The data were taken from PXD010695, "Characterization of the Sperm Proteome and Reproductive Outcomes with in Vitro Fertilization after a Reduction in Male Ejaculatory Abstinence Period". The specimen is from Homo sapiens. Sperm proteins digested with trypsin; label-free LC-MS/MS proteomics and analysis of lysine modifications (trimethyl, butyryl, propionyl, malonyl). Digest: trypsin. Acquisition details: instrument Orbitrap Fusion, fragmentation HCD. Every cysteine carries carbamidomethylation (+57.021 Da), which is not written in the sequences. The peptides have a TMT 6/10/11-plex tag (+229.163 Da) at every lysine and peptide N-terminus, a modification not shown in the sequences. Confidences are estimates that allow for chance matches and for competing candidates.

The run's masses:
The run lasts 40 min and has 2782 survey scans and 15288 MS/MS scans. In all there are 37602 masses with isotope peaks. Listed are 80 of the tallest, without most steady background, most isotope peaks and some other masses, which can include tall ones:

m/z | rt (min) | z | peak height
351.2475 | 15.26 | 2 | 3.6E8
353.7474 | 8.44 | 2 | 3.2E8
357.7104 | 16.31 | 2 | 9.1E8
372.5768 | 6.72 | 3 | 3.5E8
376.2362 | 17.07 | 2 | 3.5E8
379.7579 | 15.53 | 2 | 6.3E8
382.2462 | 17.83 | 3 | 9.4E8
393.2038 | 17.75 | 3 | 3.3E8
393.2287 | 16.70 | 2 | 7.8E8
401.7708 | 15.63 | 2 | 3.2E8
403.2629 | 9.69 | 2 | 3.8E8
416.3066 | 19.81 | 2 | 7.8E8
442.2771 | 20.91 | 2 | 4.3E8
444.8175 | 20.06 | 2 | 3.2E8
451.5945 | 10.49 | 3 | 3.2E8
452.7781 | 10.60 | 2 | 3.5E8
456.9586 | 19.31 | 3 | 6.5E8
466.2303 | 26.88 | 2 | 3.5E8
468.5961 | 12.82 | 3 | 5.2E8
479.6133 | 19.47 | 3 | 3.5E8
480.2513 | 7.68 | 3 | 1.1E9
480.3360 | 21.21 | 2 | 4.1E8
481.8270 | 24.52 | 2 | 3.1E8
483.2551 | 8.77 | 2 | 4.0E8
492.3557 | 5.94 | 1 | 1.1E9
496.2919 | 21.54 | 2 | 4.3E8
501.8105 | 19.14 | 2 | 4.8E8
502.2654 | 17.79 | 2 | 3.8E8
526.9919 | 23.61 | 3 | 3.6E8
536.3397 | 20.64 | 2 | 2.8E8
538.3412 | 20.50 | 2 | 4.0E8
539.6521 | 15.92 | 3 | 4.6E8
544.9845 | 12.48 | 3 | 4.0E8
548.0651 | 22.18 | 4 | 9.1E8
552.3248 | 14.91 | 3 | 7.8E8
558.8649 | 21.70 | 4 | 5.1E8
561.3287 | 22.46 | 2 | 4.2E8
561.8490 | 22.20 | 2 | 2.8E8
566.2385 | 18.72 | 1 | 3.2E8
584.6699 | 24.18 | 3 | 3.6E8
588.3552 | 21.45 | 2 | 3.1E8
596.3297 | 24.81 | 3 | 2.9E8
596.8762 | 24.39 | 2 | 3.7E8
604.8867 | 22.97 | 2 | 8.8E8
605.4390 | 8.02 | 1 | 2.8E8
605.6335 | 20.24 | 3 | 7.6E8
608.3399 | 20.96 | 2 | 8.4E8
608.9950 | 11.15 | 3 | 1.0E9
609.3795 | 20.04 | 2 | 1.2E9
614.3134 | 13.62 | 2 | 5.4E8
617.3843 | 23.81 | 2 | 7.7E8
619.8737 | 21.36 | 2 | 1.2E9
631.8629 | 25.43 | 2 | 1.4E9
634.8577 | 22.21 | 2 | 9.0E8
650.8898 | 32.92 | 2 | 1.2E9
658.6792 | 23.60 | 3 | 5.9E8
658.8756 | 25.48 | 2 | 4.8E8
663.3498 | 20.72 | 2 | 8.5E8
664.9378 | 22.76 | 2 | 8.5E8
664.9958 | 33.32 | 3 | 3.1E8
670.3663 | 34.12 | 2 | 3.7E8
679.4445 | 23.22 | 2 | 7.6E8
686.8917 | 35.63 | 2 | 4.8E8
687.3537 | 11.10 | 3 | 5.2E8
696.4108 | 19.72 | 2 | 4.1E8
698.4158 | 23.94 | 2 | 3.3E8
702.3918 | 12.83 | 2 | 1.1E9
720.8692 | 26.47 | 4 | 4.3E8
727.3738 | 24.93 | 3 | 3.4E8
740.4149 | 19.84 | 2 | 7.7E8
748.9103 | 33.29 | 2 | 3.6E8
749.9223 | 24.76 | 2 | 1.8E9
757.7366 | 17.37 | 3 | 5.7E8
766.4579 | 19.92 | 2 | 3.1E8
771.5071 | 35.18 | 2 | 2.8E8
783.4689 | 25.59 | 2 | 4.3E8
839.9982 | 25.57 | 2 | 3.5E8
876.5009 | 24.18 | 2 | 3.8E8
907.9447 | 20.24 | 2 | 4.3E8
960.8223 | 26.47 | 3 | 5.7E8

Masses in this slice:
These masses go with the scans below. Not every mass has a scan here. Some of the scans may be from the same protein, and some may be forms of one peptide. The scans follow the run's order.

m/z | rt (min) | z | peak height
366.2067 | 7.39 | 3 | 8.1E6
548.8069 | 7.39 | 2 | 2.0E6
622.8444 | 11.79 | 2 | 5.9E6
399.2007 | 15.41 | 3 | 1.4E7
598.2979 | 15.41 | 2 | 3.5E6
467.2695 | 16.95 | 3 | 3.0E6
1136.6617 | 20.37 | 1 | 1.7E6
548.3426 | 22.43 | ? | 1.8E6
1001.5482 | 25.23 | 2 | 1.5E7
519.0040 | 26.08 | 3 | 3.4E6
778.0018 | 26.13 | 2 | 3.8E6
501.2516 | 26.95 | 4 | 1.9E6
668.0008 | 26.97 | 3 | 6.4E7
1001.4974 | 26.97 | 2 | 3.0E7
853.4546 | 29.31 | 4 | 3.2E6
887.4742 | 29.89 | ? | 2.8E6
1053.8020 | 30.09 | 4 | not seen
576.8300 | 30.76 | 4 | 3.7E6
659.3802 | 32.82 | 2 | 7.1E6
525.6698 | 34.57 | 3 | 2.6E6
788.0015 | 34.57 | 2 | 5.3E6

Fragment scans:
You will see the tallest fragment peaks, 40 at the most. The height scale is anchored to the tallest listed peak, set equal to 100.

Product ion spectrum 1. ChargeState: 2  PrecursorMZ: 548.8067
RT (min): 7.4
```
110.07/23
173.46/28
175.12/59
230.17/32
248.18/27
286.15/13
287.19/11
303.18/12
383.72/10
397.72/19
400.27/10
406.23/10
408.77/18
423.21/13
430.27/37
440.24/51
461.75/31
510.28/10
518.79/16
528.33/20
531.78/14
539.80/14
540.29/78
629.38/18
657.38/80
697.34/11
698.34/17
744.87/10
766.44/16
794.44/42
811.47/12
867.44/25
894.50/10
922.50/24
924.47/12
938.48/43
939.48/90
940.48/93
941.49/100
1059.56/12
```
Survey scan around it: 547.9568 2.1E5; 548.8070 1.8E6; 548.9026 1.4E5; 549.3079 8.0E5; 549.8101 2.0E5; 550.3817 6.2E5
Peptide call: GLQEHQR
Confidence in the match: 0.99
Protein: Mitochondrial inner membrane protein Mpv17 (MPV17, P39210)
Fragment annotation: immonium H 110.07, y1 175.12, cleaved tag 230.17, y2-NH3 286.15, b1 287.19, y2 303.18, b5 2+ 397.72, b2 400.27, y3-NH3 423.21, y3 440.24, b6 2+ 461.75, b3 528.33, parent-H2O 2+ 539.80, parent-NH3 2+ 540.29, a4 629.38, b4 657.38, y5 697.34, a5 766.44, b5 794.44, a6 894.50, b6 922.50

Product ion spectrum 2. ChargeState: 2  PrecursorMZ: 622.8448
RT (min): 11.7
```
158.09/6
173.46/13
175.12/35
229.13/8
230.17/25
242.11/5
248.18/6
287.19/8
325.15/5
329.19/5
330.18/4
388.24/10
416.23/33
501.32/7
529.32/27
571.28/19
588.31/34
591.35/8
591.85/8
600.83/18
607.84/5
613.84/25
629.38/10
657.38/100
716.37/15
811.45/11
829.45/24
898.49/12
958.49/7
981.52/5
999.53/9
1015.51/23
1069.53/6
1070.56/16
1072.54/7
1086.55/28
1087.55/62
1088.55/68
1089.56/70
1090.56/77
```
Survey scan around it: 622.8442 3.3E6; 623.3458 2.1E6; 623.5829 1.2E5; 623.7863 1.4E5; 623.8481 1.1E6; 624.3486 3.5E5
Peptide call: GEIQPGSTAR
Confidence in the match: 0.99
Protein: Cilia- and flagella-associated protein 65 (CFAP65, Q6ZU64)
Fragment annotation: y1-NH3 158.09, y1 175.12, y2-NH3 229.13, cleaved tag 230.17, internal PGS 242.11, b1 287.19, y3-H2O 329.19, y3-NH3 330.18, a2 388.24, b2 416.23, a3 501.32, b3 529.32, y6-NH3 571.28, y6 588.31, parent-H2O 2+ 613.84, a4 629.38, b4 657.38, y7 716.37, b6 811.45, y8 829.45, b7 898.49, y9 958.49, b8-H2O 981.52, b8 999.53, b9 1070.56

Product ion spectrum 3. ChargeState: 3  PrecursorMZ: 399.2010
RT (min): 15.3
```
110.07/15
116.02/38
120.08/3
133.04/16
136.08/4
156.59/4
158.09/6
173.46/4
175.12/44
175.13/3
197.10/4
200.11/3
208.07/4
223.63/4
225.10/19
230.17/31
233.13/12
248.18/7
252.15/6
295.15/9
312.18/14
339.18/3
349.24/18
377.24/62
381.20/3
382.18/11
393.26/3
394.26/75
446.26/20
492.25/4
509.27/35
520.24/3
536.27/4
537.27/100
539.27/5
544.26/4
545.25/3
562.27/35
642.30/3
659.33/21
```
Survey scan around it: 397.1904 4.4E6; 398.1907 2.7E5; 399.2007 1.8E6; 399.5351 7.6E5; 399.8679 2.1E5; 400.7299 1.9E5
Peptide call: FCPYSHR
Confidence in the match: 0.99
Protein: Glutathione S-transferase omega-2 (GSTO2, Q9H4Y5)
Fragment annotation: immonium H 110.07, immonium F 120.08, immonium C(cam) 133.04, immonium Y 136.08, y2 2+ 156.59, y1-NH3 158.09, y1 175.12, internal SH-CO 197.10, y3 2+ 200.11, internal SH 225.10, cleaved tag 230.17, y2-NH3 295.15, y2 312.18, a1 349.24, b1 377.24, y3-H2O 381.20, y3-NH3 382.18, a2 509.27, b2 537.27, y4-H2O 544.26, y4-NH3 545.25, y4 562.27, y5-NH3 642.30, y5 659.33

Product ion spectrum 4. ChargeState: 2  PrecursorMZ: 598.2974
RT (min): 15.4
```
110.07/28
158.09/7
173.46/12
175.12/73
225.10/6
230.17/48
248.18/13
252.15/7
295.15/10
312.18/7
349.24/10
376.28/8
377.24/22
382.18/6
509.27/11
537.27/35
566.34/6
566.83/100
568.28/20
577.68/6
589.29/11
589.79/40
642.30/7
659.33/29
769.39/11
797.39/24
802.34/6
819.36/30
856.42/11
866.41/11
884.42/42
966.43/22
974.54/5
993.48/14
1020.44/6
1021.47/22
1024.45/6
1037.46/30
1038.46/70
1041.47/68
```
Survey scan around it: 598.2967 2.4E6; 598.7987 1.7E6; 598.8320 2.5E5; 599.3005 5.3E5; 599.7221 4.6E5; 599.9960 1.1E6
Same neutral mass as scan 3, in a different charge state and at about the same time. Shared peaks include that scan's b1, b2, y1, y2 and y5.
Peptide call: FCPYSHR
Confidence in the match: 0.99
Protein: Glutathione S-transferase omega-2 (GSTO2, Q9H4Y5)
Fragment annotation: immonium H 110.07, y1-NH3 158.09, y1 175.12, internal SH 225.10, cleaved tag 230.17, y2-NH3 295.15, y2 312.18, a1 349.24, b1 377.24, y3-NH3 382.18, a2 509.27, b2 537.27, parent-H2O 2+ 589.29, parent-NH3 2+ 589.79, y5-NH3 642.30, y5 659.33, a4 769.39, b4 797.39, y6-NH3 802.34, y6 819.36, a5 856.42, b5-H2O 866.41, b5 884.42, a6 993.48, b6 1021.47

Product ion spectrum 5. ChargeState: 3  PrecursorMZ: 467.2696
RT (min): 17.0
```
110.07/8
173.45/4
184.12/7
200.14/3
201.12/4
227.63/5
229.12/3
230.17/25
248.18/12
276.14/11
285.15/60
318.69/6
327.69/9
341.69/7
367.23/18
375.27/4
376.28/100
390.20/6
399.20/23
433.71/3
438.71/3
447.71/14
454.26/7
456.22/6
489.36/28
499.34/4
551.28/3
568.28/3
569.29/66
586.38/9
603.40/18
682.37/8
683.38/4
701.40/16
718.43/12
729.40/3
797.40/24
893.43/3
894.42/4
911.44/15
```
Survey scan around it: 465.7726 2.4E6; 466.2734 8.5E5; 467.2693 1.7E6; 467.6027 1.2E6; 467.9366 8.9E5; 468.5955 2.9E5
Peptide call: HSDLN[+0.9840]NLK
Confidence in the match: 0.99
Protein: Sperm-associated antigen 17 (SPAG17, Q6Q759)
Fragment annotation: immonium H 110.07, b1 2+ 184.12, internal DL-CO 201.12, b2 2+ 227.63, internal DL 229.12, cleaved tag 230.17, b3-H2O 2+ 276.14, b3 2+ 285.15, b4 2+ 341.69, b1 367.23, y1 376.28, b5-H2O 2+ 390.20, b5 2+ 399.20, b6-NH3 2+ 447.71, b2 454.26, b6 2+ 456.22, y2 489.36, b3-H2O 551.28, b3 569.29, y3-NH3 586.38, y3 603.40, b4 682.37, y4-NH3 701.40, y4 718.43, b5 797.40, b6-H2O 893.43, b6-NH3 894.42, b6 911.44

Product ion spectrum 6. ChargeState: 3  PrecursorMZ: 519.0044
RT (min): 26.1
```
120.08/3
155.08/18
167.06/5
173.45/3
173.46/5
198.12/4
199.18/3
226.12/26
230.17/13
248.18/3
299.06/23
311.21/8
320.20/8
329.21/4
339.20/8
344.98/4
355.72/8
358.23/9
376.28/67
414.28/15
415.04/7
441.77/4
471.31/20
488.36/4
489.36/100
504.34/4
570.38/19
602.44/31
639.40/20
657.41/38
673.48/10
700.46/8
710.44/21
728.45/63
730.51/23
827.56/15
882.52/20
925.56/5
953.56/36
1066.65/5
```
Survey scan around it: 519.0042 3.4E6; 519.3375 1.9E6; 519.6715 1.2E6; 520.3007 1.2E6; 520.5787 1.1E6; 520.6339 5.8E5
Peptide call: QLVSAPGAILK
Confidence in the match: 0.99
Protein: Sperm-associated antigen 17 (SPAG17, Q6Q759)
Fragment annotation: internal PG 155.08, internal APG 226.12, cleaved tag 230.17, internal PGAI 339.20, b1 358.23, y1 376.28, y6 2+ 414.28, b2 471.31, y2 489.36, b3 570.38, y3 602.44, b4-H2O 639.40, b4 657.41, y4 673.48, a5 700.46, b5-H2O 710.44, b5 728.45, y5 730.51, y6 827.56, b7 882.52, a8 925.56, b8 953.56, b9 1066.65

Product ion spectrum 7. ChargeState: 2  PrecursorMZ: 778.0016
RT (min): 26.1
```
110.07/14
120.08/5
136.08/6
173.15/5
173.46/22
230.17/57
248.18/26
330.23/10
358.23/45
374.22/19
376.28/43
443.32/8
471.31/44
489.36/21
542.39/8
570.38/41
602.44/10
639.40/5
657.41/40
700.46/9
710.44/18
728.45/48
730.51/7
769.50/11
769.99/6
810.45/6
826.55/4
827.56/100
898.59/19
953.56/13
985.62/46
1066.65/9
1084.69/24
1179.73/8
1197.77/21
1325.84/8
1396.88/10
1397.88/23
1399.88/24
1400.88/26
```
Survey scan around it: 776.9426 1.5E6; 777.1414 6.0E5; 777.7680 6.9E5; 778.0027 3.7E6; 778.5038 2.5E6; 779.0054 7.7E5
Same neutral mass as scan 6, in a different charge state and at about the same time. Shared peaks include that scan's b5, b8, b9, y1, y2, y3, y5 and y6.
Peptide call: QLVSAPGAILK
Confidence in the match: 0.99
Protein: Sperm-associated antigen 17 (SPAG17, Q6Q759)
Fragment annotation: cleaved tag 230.17, a1 330.23, b1 358.23, y1 376.28, a2 443.32, b2 471.31, y2 489.36, a3 542.39, b3 570.38, y3 602.44, b4-H2O 639.40, b4 657.41, a5 700.46, b5-H2O 710.44, b5 728.45, y5 730.51, y6 827.56, y7 898.59, b8 953.56, y8 985.62, b9 1066.65, y9 1084.69, b10 1179.73, y10 1197.77

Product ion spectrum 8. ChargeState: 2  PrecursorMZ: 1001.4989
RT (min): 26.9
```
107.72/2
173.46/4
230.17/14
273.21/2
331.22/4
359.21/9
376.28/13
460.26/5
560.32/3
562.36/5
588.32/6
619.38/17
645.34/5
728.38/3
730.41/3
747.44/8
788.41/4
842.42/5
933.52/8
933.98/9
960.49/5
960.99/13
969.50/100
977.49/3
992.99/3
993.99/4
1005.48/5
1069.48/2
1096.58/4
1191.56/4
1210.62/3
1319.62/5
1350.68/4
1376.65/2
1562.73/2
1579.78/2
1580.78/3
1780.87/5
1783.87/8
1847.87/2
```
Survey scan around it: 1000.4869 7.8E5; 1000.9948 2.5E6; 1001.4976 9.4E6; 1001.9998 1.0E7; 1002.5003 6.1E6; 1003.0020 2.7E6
Peptide call: ETQGM[+15.9949]NYWQGWK
Confidence in the match: 0.99
Protein: Lysozyme-like protein 1 (LYZL1, Q6UWQ5) (or a close relative)
Fragment annotation: cleaved tag 230.17, a1 331.22, b1 359.21, y1 376.28, b2 460.26, a3 560.32, y2 562.36, b3 588.32, y3 619.38, b4 645.34, b5-CH4SO 728.38, y4-NH3 730.41, y4 747.44, b6-CH4SO 842.42, y5 933.52, parent-CH4SO 2+ 969.50, parent-NH3 2+ 992.99, b7-CH4SO 1005.48, b7 1069.48, y6 1096.58, b8-CH4SO 1191.56, y7 1210.62, b9-CH4SO 1319.62, y9-CH4SO 1350.68, b10-CH4SO 1376.65, b11-CH4SO 1562.73, y11-CH4SO 1579.78, y11-CH4SO iso1 1580.78

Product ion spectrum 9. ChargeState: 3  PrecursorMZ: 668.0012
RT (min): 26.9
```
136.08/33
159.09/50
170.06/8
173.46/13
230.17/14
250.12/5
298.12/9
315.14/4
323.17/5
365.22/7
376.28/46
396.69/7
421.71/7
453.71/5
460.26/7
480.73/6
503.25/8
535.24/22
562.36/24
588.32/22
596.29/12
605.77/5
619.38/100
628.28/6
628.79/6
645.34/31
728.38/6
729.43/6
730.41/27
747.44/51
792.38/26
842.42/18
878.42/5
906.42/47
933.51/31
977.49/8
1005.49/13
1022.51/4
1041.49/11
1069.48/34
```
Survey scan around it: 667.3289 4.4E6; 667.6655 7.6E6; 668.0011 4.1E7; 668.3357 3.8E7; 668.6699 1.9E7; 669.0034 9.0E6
Same neutral mass as scan 8, in a different charge state and at about the same time. Recurring here: scan 8's b3, b4, b7, y1, y2, y3, y4 and y5.
Peptide call: ETQGM[+15.9949]NYWQGWK
Confidence in the match: 0.99
Protein: Lysozyme-like protein 1 (LYZL1, Q6UWQ5) (or a close relative)
Fragment annotation: immonium Y 136.08, immonium W 159.09, cleaved tag 230.17, internal WQ 315.14, y1 376.28, b2 460.26, y2 562.36, b3 588.32, y3 619.38, b4 645.34, b5-CH4SO 728.38, y4-NH3 730.41, y4 747.44, b5 792.38, b6-CH4SO 842.42, a6 878.42, b6 906.42, y5 933.51, b7-CH4SO 1005.49, a7 1041.49, b7 1069.48

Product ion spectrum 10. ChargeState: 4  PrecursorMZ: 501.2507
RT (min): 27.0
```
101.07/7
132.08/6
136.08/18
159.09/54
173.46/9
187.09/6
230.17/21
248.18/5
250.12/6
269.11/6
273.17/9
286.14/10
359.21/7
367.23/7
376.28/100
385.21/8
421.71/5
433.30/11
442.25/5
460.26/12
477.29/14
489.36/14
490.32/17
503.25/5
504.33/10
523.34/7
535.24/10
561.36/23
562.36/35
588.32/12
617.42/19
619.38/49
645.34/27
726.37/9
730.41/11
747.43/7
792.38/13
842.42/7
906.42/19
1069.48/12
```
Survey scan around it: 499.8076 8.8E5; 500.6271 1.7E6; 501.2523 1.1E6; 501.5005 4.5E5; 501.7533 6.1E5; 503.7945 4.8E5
Same neutral mass as scan 9, at another charge and at about the same time. Recurring here: scan 9's b4, b5, b6, b7, y1, y2, y3 and y4.
Peptide call: ETQGM[+15.9949]NYWQGWK
Confidence in the match: 0.99
Protein: Lysozyme-like protein 1 (LYZL1, Q6UWQ5) (or a close relative)
Fragment annotation: immonium Q 101.07, immonium Y 136.08, immonium W 159.09, cleaved tag 230.17, y2-NH3 2+ 273.17, b1 359.21, y1 376.28, b2-H2O 442.25, b2 460.26, y2 562.36, b3 588.32, y3 619.38, b4 645.34, y4-NH3 730.41, y4 747.43, b5 792.38, b6-CH4SO 842.42, b6 906.42, b7 1069.48

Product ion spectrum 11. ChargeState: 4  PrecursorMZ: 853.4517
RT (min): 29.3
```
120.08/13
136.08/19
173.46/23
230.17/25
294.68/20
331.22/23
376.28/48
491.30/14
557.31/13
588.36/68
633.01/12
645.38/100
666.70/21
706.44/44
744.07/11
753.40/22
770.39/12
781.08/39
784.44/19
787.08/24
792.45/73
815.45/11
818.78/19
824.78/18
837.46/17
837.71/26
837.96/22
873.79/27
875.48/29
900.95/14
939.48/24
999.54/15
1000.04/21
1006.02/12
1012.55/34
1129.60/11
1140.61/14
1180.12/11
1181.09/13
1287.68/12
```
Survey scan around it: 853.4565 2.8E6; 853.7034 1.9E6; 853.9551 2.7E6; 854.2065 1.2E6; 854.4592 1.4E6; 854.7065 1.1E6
Peptide call: TPELNLDQFHDKTPYTIM[+15.9949]FGPDK
Confidence in the match: 0.99
Protein: Calnexin (CANX, P27824)
Fragment annotation: immonium F 120.08, immonium Y 136.08, cleaved tag 230.17, y3 2+ 294.68, b1 331.22, y1 376.28, y2 491.30, b3 557.31, y3 588.36, b12 3+ 633.01, y4 645.38, b13 3+ 666.70, b15 3+ 753.40, b11 2+ 770.39, b5 784.44, b16 3+ 787.08, y5 792.45, b17 3+ 824.78, parent-CH4SO 4+ 837.46, parent-CH4SO 4+ iso1 837.71, parent-CH4SO 4+ iso2 837.96, b18 3+ 873.79, y6-CH4SO 875.48, y6 939.48, b13 2+ 999.54, b13 2+ iso1 1000.04, b7 1012.55, b15 2+ 1129.60, b8 1140.61, b16 2+ 1180.12, b9 1287.68

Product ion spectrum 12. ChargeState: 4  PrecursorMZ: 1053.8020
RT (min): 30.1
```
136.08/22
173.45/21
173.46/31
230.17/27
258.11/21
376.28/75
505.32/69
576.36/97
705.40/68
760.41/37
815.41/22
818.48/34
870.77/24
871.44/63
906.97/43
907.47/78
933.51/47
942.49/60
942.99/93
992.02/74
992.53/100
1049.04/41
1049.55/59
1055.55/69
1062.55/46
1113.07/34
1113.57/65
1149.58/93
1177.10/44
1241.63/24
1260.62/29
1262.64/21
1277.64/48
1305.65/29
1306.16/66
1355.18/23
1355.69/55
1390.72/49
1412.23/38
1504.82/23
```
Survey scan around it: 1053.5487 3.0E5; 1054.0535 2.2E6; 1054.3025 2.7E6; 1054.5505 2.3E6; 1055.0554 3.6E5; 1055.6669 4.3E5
Peptide call: ISSENYEPLQTHLAAVNQQQEVLLQSEDLEAEK
Confidence in the match: 0.99
Protein: Sperm-associated antigen 17 (SPAG17, Q6Q759)
Fragment annotation: immonium Y 136.08, cleaved tag 230.17, internal QE 258.11, y1 376.28, y2 505.32, y3 576.36, y4 705.40, b5 760.41, y5 818.48, b14 2+ 906.97, b14 2+ iso1 907.47, y6 933.51, b15 2+ 942.49, b15 2+ iso1 942.99, b16 2+ 992.02, b16 2+ iso1 992.53, b17 2+ 1049.04, parent-NH3 4+ 1049.55, y7 1062.55, b18 2+ 1113.07, b18 2+ iso1 1113.57, b19 2+ 1177.10, y9-NH3 1260.62, b9 1262.64, y9 1277.64, b21 2+ 1305.65, b21 2+ iso1 1306.16, b22 2+ 1355.18, b22 2+ iso1 1355.69

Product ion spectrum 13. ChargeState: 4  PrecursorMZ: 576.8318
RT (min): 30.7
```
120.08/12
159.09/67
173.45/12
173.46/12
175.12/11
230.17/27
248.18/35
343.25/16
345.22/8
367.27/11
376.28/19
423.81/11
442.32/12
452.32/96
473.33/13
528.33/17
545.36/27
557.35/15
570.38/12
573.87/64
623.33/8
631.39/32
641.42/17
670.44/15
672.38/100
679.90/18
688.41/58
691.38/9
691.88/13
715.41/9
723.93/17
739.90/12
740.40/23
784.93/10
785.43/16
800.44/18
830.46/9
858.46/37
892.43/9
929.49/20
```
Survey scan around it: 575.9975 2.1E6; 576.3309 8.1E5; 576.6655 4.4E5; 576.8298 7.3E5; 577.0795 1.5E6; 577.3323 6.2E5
Peptide call: IVDDWANDGWGLKK
Confidence in the match: 0.99
Protein: Calnexin (CANX, P27824)
Fragment annotation: immonium W 159.09, cleaved tag 230.17, b1 343.25, y2 2+ 367.27, y1 376.28, y3 2+ 423.81, b2 442.32, y4 2+ 452.32, y5 2+ 545.36, b3 557.35, y6 2+ 573.87, y7 2+ 631.39, b4 672.38, y8-NH3 2+ 679.90, y8 2+ 688.41, y9-NH3 2+ 715.41, y9 2+ 723.93, a5 830.46, b5 858.46, b6 929.49

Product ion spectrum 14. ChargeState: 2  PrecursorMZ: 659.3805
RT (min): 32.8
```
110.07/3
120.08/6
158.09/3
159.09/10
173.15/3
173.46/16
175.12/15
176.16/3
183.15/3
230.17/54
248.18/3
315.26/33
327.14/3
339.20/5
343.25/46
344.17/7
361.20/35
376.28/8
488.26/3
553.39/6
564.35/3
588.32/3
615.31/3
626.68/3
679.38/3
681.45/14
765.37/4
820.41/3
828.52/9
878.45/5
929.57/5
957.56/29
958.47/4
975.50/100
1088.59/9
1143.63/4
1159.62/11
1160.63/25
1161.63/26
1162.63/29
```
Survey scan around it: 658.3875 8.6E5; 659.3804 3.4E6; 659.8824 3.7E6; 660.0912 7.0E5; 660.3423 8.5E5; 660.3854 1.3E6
Peptide call: LPLQFEWR
Confidence in the match: 0.99
Protein: Cilia- and flagella-associated protein 65 (CFAP65, Q6ZU64)
Fragment annotation: immonium F 120.08, y1-NH3 158.09, immonium W 159.09, y1 175.12, cleaved tag 230.17, a1 315.26, internal PLQ 339.20, b1 343.25, y2-NH3 344.17, y2 361.20, y7 2+ 488.26, b3 553.39, internal PLQFE 615.31, b4 681.45, y5 765.37, b5 828.52, y6 878.45, a6 929.57, b6 957.56, y7-NH3 958.47, y7 975.50

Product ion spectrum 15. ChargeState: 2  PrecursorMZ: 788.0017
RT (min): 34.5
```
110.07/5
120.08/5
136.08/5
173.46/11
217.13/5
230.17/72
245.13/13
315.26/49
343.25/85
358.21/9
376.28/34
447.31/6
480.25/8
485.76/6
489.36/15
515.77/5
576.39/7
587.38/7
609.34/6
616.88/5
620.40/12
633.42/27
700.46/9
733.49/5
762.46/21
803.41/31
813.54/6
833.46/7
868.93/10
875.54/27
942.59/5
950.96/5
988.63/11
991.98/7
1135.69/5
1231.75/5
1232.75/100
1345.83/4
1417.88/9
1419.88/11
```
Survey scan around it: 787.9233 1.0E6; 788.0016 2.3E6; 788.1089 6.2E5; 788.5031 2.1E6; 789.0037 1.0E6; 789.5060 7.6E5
Peptide call: IPFILEGSLK
Confidence in the match: 0.99
Protein: Sperm-associated antigen 17 (SPAG17, Q6Q759)
Fragment annotation: immonium F 120.08, internal PF-CO 217.13, cleaved tag 230.17, internal PF 245.13, a1 315.26, b1 343.25, internal PFI 358.21, y1 376.28, y2 489.36, y3 576.39, b3 587.38, y9 2+ 616.88, y4 633.42, b4 700.46, y5 762.46, b5 813.54, y6 875.54, b6 942.59, y7 988.63, y8 1135.69, y9 1232.75

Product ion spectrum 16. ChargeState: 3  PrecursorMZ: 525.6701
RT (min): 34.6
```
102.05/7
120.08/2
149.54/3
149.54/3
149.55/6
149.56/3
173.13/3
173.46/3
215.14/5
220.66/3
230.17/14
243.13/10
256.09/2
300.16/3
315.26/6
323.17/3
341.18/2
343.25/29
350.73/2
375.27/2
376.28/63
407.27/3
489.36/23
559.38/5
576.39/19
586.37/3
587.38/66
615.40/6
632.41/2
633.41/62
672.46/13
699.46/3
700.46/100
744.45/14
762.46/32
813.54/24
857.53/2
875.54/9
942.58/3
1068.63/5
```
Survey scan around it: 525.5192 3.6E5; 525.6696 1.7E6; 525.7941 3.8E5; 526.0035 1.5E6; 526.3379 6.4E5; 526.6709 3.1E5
The same neutral mass as scan 15, in a different charge state and at about the same time. The peaks in common include scan 15's b5, b6, y1, y2, y3, y4, y5 and y6.
Peptide call: IPFILEGSLK
Confidence in the match: 0.99
Protein: Sperm-associated antigen 17 (SPAG17, Q6Q759)
Fragment annotation: immonium E 102.05, immonium F 120.08, internal LE-CO 215.14, cleaved tag 230.17, internal LE 243.13, internal LEG 300.16, a1 315.26, b1 343.25, y1 376.28, y2 489.36, a3 559.38, y3 576.39, b3 587.38, y4-H2O 615.40, y4 633.41, a4 672.46, b4 700.46, y5-H2O 744.45, y5 762.46, b5 813.54, y6-H2O 857.53, y6 875.54, b6 942.58, b8-H2O 1068.63

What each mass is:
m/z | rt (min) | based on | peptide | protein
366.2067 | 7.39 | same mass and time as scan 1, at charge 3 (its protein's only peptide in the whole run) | GLQEHQR | MPV17 (rests on one peptide)
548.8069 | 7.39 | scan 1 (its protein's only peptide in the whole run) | GLQEHQR | MPV17 (rests on one peptide)
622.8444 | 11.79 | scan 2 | GEIQPGSTAR | CFAP65
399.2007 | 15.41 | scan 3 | FCPYSHR | GSTO2
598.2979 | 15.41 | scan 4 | FCPYSHR | GSTO2
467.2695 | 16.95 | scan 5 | HSDLN[+0.9840]NLK | SPAG17
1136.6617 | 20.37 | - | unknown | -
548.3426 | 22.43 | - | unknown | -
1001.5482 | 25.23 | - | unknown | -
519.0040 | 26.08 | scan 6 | QLVSAPGAILK | SPAG17
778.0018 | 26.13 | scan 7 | QLVSAPGAILK | SPAG17
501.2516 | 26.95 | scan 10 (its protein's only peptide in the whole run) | ETQGM[+15.9949]NYWQGWK | LYZL1 (or a close relative) (rests on one peptide)
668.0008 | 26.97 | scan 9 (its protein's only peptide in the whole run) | ETQGM[+15.9949]NYWQGWK | LYZL1 (or a close relative) (rests on one peptide)
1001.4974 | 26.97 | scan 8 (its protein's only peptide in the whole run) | ETQGM[+15.9949]NYWQGWK | LYZL1 (or a close relative) (rests on one peptide)
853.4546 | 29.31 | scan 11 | TPELNLDQFHDKTPYTIM[+15.9949]FGPDK | CANX
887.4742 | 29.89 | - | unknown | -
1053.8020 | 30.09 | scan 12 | ISSENYEPLQTHLAAVNQQQEVLLQSEDLEAEK | SPAG17
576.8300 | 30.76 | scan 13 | IVDDWANDGWGLKK | CANX
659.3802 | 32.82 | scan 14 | LPLQFEWR | CFAP65
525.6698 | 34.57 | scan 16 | IPFILEGSLK | SPAG17
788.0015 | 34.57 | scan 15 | IPFILEGSLK | SPAG17

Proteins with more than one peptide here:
- Scans 2 and 14: 2 peptides of Cilia- and flagella-associated protein 65 (CFAP65, Q6ZU64). These scans cover residues 909-916 and 1360-1369 of its 1925 residues.
- Scans 5, 6, 7, 12, 15 and 16: 4 peptides of Sperm-associated antigen 17 (SPAG17, Q6Q759). These scans cover residues 250-282, 704-711, 929-938 and 1748-1758 of its 2223 residues.
- Scans 11 and 13: 2 peptides of Calnexin (CANX, P27824). These scans cover residues 171-193 and 446-459 of its 592 residues.